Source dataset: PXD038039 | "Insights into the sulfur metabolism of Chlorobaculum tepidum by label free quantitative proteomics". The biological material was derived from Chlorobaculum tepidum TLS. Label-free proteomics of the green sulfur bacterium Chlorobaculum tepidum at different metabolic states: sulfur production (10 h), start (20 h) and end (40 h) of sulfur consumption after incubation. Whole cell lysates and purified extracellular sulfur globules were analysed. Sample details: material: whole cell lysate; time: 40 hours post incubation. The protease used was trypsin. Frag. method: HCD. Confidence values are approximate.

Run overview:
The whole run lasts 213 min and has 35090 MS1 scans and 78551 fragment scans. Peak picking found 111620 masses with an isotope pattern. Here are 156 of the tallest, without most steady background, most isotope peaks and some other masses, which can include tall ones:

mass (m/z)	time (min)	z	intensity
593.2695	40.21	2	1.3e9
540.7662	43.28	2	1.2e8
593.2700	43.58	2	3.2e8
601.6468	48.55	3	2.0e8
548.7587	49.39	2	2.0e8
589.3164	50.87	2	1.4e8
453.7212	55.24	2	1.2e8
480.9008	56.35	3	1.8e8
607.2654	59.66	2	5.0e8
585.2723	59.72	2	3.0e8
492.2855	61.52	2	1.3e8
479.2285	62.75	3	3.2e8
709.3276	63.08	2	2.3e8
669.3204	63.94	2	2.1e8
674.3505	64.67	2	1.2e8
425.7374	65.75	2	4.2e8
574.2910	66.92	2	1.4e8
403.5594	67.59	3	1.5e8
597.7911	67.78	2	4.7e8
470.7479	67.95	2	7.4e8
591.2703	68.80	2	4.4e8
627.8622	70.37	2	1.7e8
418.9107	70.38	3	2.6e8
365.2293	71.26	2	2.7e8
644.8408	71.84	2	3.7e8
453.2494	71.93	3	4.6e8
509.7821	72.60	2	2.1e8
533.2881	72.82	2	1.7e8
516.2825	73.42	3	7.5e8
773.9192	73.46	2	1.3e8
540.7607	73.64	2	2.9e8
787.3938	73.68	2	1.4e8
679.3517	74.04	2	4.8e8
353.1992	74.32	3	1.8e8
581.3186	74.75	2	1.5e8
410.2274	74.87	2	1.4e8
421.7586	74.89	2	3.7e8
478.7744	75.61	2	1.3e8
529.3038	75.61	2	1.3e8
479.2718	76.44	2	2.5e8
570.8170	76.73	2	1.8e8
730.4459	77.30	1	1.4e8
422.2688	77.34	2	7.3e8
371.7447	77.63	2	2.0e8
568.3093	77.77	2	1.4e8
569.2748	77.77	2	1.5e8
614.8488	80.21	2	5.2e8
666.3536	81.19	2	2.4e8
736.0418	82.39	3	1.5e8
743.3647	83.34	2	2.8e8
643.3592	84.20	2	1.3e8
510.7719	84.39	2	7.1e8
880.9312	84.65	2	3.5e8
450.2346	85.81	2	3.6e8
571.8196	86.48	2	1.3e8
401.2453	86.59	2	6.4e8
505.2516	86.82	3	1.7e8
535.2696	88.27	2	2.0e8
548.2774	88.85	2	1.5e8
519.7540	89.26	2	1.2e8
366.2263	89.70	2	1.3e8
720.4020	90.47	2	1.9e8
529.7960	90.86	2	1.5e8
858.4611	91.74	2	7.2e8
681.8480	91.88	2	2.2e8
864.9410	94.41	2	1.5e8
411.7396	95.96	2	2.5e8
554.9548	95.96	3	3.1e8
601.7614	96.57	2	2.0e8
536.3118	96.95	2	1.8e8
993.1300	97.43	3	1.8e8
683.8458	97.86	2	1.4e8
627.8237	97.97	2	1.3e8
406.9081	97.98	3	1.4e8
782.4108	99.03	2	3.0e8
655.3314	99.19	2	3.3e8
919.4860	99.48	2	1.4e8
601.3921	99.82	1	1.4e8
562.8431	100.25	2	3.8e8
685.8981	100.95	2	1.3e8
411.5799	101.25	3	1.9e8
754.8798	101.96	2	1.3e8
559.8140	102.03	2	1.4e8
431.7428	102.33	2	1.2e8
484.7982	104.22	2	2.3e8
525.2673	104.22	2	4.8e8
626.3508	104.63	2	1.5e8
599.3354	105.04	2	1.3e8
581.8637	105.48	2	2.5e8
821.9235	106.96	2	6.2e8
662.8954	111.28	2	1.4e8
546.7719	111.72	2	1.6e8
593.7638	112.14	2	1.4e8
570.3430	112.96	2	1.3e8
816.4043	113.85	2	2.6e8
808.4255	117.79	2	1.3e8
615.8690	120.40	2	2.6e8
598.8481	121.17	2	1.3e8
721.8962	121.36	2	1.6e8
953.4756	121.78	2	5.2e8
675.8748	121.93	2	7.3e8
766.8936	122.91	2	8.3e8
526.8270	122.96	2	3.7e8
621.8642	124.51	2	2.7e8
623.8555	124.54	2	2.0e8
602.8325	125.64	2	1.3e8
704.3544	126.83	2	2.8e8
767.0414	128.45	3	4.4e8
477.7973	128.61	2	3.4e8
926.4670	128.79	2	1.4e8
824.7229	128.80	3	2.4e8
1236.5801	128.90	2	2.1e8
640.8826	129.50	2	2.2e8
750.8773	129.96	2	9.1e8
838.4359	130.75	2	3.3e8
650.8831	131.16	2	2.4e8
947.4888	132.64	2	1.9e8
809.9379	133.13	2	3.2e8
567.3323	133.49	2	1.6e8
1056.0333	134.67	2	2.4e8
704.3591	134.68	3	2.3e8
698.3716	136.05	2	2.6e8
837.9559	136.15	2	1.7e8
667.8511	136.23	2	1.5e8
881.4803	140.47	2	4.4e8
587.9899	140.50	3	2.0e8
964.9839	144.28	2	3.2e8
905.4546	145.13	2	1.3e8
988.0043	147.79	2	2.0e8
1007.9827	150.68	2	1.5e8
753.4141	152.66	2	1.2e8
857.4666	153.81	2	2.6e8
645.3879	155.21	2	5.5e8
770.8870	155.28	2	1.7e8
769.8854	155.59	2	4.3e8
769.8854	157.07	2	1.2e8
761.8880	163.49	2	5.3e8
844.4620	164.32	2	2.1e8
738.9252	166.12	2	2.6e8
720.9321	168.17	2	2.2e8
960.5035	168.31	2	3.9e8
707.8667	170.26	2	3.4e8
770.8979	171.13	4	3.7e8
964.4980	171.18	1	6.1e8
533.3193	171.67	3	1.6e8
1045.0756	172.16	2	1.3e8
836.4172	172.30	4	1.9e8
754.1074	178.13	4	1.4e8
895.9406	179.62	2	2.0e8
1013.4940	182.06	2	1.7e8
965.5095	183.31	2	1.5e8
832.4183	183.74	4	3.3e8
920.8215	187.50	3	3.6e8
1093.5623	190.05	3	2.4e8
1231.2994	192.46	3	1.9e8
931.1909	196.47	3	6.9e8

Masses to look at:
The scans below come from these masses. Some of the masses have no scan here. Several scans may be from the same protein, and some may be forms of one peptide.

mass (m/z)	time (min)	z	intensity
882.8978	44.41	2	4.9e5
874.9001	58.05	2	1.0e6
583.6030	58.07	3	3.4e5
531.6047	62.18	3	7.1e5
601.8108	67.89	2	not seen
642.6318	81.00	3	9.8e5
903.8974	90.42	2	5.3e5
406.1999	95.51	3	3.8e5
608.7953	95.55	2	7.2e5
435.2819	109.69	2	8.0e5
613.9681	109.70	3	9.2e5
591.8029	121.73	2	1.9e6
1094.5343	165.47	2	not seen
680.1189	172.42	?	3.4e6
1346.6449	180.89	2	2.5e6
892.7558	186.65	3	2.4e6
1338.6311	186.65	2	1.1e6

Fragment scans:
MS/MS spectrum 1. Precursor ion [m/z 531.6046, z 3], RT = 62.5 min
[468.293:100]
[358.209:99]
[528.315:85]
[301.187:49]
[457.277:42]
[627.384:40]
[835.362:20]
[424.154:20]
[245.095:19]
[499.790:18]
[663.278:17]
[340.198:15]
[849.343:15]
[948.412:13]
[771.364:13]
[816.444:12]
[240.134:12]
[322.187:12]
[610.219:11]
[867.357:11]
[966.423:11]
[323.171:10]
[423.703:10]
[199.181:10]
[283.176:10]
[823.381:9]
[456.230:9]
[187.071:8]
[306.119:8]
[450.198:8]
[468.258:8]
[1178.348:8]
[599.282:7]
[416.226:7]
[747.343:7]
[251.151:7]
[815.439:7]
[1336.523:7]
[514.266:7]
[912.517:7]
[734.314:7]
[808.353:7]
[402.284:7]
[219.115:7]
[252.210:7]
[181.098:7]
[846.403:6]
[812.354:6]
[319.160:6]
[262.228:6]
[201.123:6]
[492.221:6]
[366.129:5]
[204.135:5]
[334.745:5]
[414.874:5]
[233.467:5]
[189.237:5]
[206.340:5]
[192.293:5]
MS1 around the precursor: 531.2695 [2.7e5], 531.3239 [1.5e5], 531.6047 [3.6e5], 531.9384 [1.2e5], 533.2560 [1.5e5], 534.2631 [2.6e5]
Peak identities:
| m/z | ion |
|---|---|
| 204.135 | y2 |
| 301.187 | y3 |
| 358.209 | y4 |
| 416.226 | b4 |
| 283.176 | y3-H2O |
| 340.198 | y4-H2O |
Best candidate: RGTTDERALM(+15.99)SGPGK with an M+1 precursor
Estimated confidence: tentative, 45%
Competing matches: none of these (tentative, 55%)
Protein: Putative 3-methyladenine DNA glycosylase (CT1853, Q8KBD5), if the peptide is right

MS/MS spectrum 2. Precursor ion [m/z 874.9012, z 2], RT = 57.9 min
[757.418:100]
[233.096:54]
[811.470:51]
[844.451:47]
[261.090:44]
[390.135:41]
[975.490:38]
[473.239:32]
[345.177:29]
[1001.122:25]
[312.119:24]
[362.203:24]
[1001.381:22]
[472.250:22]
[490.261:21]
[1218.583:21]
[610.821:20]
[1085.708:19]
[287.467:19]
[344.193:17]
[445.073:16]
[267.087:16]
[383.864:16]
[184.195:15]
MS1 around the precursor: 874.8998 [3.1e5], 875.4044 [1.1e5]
Peak identities:
| m/z | ion |
|---|---|
| 362.203 | y3 |
| 490.261 | y4 |
| 757.418 | y7 |
| 844.451 | y8 |
| 975.490 | y9 |
| 261.090 | b2 |
| 390.135 | b3 |
| 344.193 | y3-H2O |
| 345.177 | y3-NH3 |
| 472.250 | y4-H2O |
| 473.239 | y4-NH3 |
| 233.096 | a2 |
Best candidate: MEEAANQMSPAVQQSK
Estimated confidence: fairly confident, 90%
Protein: NADH-quinone oxidoreductase subunit C (ndhJ, Q8KEC1)

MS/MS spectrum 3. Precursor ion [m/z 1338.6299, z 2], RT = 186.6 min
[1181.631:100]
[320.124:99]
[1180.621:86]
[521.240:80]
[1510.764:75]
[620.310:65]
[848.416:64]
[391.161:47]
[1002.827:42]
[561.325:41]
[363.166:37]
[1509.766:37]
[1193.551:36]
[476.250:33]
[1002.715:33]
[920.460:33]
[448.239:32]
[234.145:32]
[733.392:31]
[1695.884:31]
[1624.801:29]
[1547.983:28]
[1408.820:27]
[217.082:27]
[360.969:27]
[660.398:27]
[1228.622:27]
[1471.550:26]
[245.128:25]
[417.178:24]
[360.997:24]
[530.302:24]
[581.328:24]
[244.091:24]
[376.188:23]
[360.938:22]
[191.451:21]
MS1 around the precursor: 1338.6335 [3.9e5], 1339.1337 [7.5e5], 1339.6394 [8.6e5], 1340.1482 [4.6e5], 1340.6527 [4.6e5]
Peak identities:
| m/z | ion |
|---|---|
| 234.145 | y2 |
| 448.239 | y4 |
| 561.325 | y5 |
| 660.398 | y6 |
| 1180.621 | y10 |
| 1509.766 | y13 |
| 320.124 | b3 |
| 391.161 | b4 |
| 363.166 | a4 |
| 244.091 | int. GDA |
| 376.188 | int. FEV |
| 521.240 | int. PFFE |
| 620.310 | int. PFFEV |
| 733.392 | int. PFFEVL |
| 1181.631 | y10 iso1 |
Best candidate: FGDAISEFDANPTMPFFEVLDVSK
Estimated confidence: fairly confident, 90%
Protein: NADH-quinone oxidoreductase subunit C (ndhJ, Q8KEC1)

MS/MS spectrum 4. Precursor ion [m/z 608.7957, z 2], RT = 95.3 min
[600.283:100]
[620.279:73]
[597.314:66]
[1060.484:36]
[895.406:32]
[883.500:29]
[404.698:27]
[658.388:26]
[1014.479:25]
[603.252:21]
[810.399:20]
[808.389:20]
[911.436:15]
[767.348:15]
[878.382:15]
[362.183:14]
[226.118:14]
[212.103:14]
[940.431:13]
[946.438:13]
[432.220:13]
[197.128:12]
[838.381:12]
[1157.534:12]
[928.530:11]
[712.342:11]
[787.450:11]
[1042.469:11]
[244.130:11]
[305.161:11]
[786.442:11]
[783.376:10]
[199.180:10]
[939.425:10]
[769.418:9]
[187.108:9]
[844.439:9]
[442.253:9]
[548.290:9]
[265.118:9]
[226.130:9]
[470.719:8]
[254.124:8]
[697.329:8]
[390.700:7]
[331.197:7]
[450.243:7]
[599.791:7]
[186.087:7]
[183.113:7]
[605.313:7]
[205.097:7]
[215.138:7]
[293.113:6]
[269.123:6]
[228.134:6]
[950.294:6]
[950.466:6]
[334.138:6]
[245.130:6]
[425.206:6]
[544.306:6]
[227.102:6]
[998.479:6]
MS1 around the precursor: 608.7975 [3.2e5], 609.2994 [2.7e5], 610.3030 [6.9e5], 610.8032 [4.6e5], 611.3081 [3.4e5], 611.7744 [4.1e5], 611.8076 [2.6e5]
Peak identities:
| m/z | ion |
|---|---|
| 450.243 | y4 |
| 597.314 | y5 |
| 712.342 | y6 |
| 783.376 | y7 |
| 946.438 | y8 |
| 1060.484 | y9 |
| 620.279 | b5 |
| 767.348 | b6 |
| 838.381 | b7 |
| 895.406 | b8 |
| 1042.469 | b9 |
| 305.161 | y2-NH3 |
| 362.183 | y3-NH3 |
| 254.124 | b2-NH3 |
| 603.252 | b5-NH3 |
| 878.382 | b8-NH3 |
| 1014.479 | a9 |
| 599.791 | prec-H2O++ |
| 600.283 | prec-NH3++ |
| 205.097 | int. GF |
| 334.138 | int. ADF |
Best candidate: RNYADFAGFR
Estimated confidence: confident, 99%
Protein: NADH:ubiquinone oxidoreductase intermediate-associated protein 30 domain-containing protein (CT2083, Q8KAS2)

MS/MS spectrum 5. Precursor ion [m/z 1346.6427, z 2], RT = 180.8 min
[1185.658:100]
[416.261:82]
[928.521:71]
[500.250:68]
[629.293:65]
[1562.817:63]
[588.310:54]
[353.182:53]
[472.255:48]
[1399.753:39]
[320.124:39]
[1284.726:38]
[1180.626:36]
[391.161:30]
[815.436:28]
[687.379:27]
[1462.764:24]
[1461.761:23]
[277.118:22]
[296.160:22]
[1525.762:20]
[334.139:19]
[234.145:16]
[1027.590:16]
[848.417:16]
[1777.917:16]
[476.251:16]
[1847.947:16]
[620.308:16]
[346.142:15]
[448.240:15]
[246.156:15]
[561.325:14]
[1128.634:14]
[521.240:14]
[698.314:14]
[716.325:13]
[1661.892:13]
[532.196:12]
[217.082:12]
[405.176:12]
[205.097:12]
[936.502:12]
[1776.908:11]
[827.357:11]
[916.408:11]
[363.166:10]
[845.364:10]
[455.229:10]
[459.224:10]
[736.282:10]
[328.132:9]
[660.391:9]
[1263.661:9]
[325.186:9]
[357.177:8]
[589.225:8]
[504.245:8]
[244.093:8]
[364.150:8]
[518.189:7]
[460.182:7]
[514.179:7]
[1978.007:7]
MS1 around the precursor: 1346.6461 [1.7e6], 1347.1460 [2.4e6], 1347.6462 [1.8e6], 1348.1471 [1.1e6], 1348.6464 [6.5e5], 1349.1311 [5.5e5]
Compared with scan 3, this peptide measures about 16.03 Da heavier. Recurring here: scan 3's b3, b4, y2, y4, y5, y6 and y10. Moved by the same mass: that scan's y13 to 1525.762.
Peak identities:
| m/z | ion |
|---|---|
| 234.145 | y2 |
| 448.240 | y4 |
| 561.325 | y5 |
| 660.391 | y6 |
| 936.502 | y8 |
| 1180.626 | y10 |
| 1525.762 | y13 |
| 205.097 | b2 |
| 320.124 | b3 |
| 391.161 | b4 |
| 504.245 | b5 |
| 1263.661 | y11-CH4SO |
| 1461.761 | y13-CH4SO |
| 363.166 | a4 |
| 476.251 | a5 |
| 1462.764 | y13-CH4SO iso1 |
Best candidate: FGDAISEFDANPTM(+15.99)PFFEVLDVSK
Estimated confidence: fairly confident, 90%
Protein: NADH-quinone oxidoreductase subunit C (ndhJ, Q8KEC1)

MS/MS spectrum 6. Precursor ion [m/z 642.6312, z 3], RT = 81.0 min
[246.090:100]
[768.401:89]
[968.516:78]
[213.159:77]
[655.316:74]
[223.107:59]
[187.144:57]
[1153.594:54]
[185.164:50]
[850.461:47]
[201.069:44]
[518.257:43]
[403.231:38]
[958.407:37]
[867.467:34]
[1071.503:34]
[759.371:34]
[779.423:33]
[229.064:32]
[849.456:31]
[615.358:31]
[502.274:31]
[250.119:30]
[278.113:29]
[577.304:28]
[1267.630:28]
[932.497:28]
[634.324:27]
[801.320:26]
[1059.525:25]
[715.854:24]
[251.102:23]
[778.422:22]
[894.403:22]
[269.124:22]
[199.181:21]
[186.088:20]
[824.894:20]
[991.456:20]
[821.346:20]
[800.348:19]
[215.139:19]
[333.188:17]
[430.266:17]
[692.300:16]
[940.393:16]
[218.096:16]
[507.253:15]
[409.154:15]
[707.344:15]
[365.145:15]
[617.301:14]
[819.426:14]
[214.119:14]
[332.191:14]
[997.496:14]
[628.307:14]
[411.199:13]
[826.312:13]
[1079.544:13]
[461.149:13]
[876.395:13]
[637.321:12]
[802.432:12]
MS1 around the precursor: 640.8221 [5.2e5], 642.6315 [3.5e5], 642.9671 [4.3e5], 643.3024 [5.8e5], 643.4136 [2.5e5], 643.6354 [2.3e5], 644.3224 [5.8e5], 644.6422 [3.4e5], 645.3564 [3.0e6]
Peak identities:
| m/z | ion |
|---|---|
| 332.191 | y3 |
| 403.231 | y4 |
| 518.257 | y5 |
| 655.316 | y6 |
| 768.401 | y7 |
| 867.467 | y8 |
| 968.516 | y9 |
| 1153.594 | y11 |
| 577.304 | y11++ |
| 1267.630 | y12 |
| 634.324 | y12++ |
| 715.854 | y13++ |
| 759.371 | y14++ |
| 246.090 | b2 |
| 409.154 | b3 |
| 849.456 | y8-H2O |
| 1079.544 | y10-NH3 |
| 707.344 | y13-NH3++ |
| 229.064 | b2-NH3 |
| 218.096 | a2 |
| 185.164 | int. VL-CO |
| 186.088 | int. GQ |
| 213.159 | int. VL |
| 223.107 | int. YS-CO |
| 250.119 | int. NY-CO |
| 251.102 | int. YS |
| 278.113 | int. NY |
| 365.145 | int. NYS |
Best candidate: MNYSYNGQTVLHDAGQK
Estimated confidence: confident, 99%
Protein: Phytoene desaturase (CT1386, Q8KCM8)

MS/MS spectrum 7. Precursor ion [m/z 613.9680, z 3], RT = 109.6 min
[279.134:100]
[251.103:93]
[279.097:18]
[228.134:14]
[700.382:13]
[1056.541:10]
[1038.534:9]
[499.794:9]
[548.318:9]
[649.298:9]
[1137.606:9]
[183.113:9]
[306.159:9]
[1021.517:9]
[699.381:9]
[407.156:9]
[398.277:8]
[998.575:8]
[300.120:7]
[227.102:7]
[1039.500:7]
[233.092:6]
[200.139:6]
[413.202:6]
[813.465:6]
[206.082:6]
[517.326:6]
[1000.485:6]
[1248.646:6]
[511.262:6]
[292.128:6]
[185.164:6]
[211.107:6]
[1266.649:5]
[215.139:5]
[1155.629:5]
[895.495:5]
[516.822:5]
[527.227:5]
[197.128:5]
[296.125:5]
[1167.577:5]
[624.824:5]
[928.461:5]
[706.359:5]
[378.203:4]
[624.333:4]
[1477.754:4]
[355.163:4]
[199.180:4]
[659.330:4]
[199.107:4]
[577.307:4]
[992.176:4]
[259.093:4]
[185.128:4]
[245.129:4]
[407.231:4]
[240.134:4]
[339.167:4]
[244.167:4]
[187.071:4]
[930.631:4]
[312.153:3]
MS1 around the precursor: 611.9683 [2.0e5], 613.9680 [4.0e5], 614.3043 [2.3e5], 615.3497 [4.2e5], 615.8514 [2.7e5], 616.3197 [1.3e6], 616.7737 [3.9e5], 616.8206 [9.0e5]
Peak identities:
| m/z | ion |
|---|---|
| 279.134 | y2 |
| 378.203 | y3 |
| 813.465 | y7 |
| 407.231 | y7++ |
| 279.097 | b2 |
| 407.156 | b3 |
| 659.330 | y11-NH3++ |
| 251.103 | a2 |
| 197.128 | int. VP |
| 200.139 | int. QV-CO |
| 228.134 | int. QV |
| 292.128 | int. YQ |
| 398.277 | int. GIKV |
Best candidate: DYQVQETYHGIKVPY
Estimated confidence: fairly confident, 90%
Protein: NADH-quinone oxidoreductase subunit C (ndhJ, Q8KEC1)

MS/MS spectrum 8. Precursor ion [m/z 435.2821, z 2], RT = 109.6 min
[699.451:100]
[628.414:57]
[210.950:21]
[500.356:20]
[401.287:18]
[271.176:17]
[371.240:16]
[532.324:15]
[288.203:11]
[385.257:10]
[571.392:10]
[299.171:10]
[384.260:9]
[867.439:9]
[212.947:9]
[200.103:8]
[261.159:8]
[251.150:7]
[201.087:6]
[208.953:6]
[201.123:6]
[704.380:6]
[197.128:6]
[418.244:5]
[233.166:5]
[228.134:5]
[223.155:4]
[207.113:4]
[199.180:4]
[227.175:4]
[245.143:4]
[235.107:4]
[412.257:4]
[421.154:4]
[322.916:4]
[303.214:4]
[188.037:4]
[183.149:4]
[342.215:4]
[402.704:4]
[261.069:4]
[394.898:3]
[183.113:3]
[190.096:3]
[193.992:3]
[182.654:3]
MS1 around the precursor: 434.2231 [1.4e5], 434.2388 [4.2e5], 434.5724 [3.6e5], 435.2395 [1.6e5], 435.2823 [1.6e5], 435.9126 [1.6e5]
Peak identities:
| m/z | ion |
|---|---|
| 288.203 | y2 |
| 401.287 | y3 |
| 500.356 | y4 |
| 571.392 | y5 |
| 628.414 | y6 |
| 699.451 | y7 |
| 299.171 | b4 |
| 271.176 | y2-NH3 |
| 384.260 | y3-NH3 |
| 199.180 | int. LL-CO |
| 200.103 | int. AGA |
| 227.175 | int. LL |
| 228.134 | int. GAV |
Best candidate: GIAGAVLLR
Estimated confidence: confident, 99%
Protein: Putative 3-methyladenine DNA glycosylase (CT1853, Q8KBD5)

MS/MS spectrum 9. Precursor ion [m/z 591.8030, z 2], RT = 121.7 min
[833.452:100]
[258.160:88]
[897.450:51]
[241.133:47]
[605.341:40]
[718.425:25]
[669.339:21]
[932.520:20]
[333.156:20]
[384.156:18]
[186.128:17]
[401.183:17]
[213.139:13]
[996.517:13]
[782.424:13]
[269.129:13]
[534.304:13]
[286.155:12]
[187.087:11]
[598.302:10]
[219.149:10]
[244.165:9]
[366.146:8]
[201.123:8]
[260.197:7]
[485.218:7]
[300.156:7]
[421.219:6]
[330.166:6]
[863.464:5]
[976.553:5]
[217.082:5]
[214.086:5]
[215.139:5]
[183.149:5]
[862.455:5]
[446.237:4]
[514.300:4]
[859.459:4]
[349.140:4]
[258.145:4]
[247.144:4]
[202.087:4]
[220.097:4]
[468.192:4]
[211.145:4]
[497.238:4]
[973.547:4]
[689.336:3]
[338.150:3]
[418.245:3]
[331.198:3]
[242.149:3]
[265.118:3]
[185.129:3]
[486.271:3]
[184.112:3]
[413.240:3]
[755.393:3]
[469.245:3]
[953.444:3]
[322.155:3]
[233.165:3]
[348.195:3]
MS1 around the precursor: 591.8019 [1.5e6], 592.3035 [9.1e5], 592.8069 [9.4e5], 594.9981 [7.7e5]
Peak identities:
| m/z | ion |
|---|---|
| 322.155 | y2 |
| 485.218 | y3 |
| 598.302 | y4 |
| 669.339 | y5 |
| 782.424 | y6 |
| 897.450 | y7 |
| 996.517 | y8 |
| 286.155 | b2 |
| 401.183 | b3 |
| 421.219 | y3-CH4SO |
| 468.192 | y3-NH3 |
| 534.304 | y4-CH4SO |
| 605.341 | y5-CH4SO |
| 718.425 | y6-CH4SO |
| 833.452 | y7-CH4SO |
| 932.520 | y8-CH4SO |
| 258.160 | a2 |
| 300.156 | int. DIA |
| 413.240 | int. DIAL |
Best candidate: WVDIALYM(+15.99)R
Estimated confidence: confident, 99%
Protein: NADH-quinone oxidoreductase subunit C (ndhJ, Q8KEC1)

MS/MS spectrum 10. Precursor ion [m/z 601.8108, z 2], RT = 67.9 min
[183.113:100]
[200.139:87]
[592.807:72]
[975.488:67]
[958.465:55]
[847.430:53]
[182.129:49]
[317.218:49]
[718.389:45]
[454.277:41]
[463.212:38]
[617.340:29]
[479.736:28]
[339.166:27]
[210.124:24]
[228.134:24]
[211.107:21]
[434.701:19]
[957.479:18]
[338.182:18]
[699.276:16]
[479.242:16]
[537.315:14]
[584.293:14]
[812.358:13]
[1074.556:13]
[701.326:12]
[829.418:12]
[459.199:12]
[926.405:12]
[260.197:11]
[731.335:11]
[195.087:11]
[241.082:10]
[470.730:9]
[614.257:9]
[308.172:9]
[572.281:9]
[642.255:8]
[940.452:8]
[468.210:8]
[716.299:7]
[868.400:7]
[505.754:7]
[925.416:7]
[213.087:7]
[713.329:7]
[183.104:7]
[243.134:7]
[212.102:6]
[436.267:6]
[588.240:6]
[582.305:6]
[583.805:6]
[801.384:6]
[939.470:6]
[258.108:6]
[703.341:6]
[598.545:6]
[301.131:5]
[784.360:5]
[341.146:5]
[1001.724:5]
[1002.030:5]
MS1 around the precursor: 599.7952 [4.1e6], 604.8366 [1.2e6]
Peak identities:
| m/z | ion |
|---|---|
| 260.197 | y2 |
| 317.218 | y3 |
| 454.277 | y4 |
| 617.340 | y5 |
| 718.389 | y6 |
| 847.430 | y7 |
| 975.488 | y8 |
| 1074.556 | y9 |
| 228.134 | b2 |
| 436.267 | y4-H2O |
| 829.418 | y7-H2O |
| 957.479 | y8-H2O |
| 958.465 | y8-NH3 |
| 479.242 | y8-H2O++ |
| 479.736 | y8-NH3++ |
| 210.124 | b2-H2O |
| 211.107 | b2-NH3 |
| 338.182 | b3-H2O |
| 339.166 | b3-NH3 |
| 468.210 | b4-NH3 |
| 731.335 | b6-H2O |
| 868.400 | b7-H2O |
| 434.701 | b7-H2O++ |
| 925.416 | b8-H2O |
| 926.405 | b8-NH3 |
| 463.212 | b8-H2O++ |
| 200.139 | a2 |
| 592.807 | prec-H2O++ |
| 195.087 | int. HG |
| 258.108 | int. QE |
| 301.131 | int. YH |
| 308.172 | int. HGI |
| 459.199 | int. TYHG |
Best candidate: QVQETYHGIK
Estimated confidence: confident, 99%
Protein: NADH-quinone oxidoreductase subunit C (ndhJ, Q8KEC1)

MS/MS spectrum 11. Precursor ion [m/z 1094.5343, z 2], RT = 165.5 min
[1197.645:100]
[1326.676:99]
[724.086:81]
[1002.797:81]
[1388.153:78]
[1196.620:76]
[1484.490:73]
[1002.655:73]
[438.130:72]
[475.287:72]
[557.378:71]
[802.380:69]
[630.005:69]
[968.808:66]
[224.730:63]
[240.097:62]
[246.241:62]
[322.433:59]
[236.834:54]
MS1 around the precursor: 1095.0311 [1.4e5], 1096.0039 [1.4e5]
Peak identities: no assignments
Best candidate: not identified

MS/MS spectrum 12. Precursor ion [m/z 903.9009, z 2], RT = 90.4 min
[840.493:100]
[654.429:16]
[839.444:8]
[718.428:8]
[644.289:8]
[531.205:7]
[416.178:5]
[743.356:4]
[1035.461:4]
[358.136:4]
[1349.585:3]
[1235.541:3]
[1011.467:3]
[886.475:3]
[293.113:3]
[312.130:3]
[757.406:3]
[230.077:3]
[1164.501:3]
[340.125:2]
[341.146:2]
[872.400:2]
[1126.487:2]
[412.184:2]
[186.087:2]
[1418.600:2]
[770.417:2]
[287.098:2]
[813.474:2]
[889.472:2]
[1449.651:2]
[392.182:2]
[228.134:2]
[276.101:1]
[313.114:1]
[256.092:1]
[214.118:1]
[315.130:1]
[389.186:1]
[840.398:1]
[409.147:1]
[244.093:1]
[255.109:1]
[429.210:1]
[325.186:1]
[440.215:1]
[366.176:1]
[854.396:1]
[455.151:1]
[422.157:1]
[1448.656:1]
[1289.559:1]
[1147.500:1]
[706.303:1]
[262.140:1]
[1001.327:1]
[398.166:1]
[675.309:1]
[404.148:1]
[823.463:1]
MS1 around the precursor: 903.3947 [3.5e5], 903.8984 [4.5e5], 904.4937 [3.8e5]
Peak identities:
| m/z | ion |
|---|---|
| 757.406 | y7 |
| 404.148 | a3 |
Best candidate: (+42.01)-MEEAANQM(+15.99)SPAVQQSK
Estimated confidence: doubtful, 25%
Competing matches: M(+15.99)EEAANQMSPAVQQSK(+42.01) (doubtful, 25%); (+42.01)-M(+15.99)EEAANQMSPAVQQSK (doubtful, 10%); none of these (tentative, 40%)
The site of the modification is ambiguous.
Protein: NADH-quinone oxidoreductase subunit C (ndhJ, Q8KEC1), if the peptide is right

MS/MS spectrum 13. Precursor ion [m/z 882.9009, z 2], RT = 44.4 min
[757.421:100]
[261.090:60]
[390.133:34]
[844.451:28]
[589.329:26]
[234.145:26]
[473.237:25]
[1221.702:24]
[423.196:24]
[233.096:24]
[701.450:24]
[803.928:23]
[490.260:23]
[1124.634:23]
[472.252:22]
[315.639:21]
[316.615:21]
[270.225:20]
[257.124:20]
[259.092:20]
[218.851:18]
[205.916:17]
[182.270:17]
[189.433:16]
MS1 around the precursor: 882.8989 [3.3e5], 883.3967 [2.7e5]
Compared with scan 2, the neutral mass is about 16.00 Da heavier. Recurring here: scan 2's b2, b3, y4, y7 and y8.
Peak identities:
| m/z | ion |
|---|---|
| 234.145 | y2 |
| 490.260 | y4 |
| 589.329 | y5 |
| 757.421 | y7 |
| 844.451 | y8 |
| 261.090 | b2 |
| 390.133 | b3 |
| 472.252 | y4-H2O |
| 473.237 | y4-NH3 |
| 233.096 | a2 |
| 257.124 | int. QQ |
| 259.092 | int. EE |
Best candidate: MEEAANQM(+15.99)SPAVQQSK
Estimated confidence: fairly confident, 90%
Protein: NADH-quinone oxidoreductase subunit C (ndhJ, Q8KEC1)

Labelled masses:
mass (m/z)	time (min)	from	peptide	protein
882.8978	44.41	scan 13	MEEAANQM(+15.99)SPAVQQSK	ndhJ
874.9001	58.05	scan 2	MEEAANQMSPAVQQSK	ndhJ
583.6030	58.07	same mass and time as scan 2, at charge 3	MEEAANQMSPAVQQSK	ndhJ
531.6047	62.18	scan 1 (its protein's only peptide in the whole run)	RGTTDERALM(+15.99)SGPGK with an M+1 precursor (only a guess)	CT1853, if the peptide is right (rests on one peptide)
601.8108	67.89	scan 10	QVQETYHGIK	ndhJ
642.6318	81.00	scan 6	MNYSYNGQTVLHDAGQK	Phytoene desaturase (Q8KCM8)
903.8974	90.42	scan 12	(+42.01)-MEEAANQM(+15.99)SPAVQQSK (only a guess)	ndhJ, if the peptide is right
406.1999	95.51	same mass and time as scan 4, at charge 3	RNYADFAGFR	NADH:ubiquinone oxidoreductase intermediate-associated protein 30 domain-containing protein (Q8KAS2)
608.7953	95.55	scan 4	RNYADFAGFR	NADH:ubiquinone oxidoreductase intermediate-associated protein 30 domain-containing protein (Q8KAS2)
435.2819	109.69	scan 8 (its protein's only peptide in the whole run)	GIAGAVLLR	CT1853 (rests on one peptide)
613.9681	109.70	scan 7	DYQVQETYHGIKVPY	ndhJ
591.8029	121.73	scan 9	WVDIALYM(+15.99)R	ndhJ
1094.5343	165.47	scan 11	unlabelled	-
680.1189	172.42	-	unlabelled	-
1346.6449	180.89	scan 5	FGDAISEFDANPTM(+15.99)PFFEVLDVSK	ndhJ
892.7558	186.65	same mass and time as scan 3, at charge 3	FGDAISEFDANPTMPFFEVLDVSK	ndhJ
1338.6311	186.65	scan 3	FGDAISEFDANPTMPFFEVLDVSK	ndhJ

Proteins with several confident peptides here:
- Scans 2, 3, 5, 7, 9, 10 and 13: 5 peptides of NADH-quinone oxidoreductase subunit C (ndhJ, Q8KEC1). These scans cover residues 1-16, 26-58 and 159-173 of its 173 residues. Scan 12 may belong here too.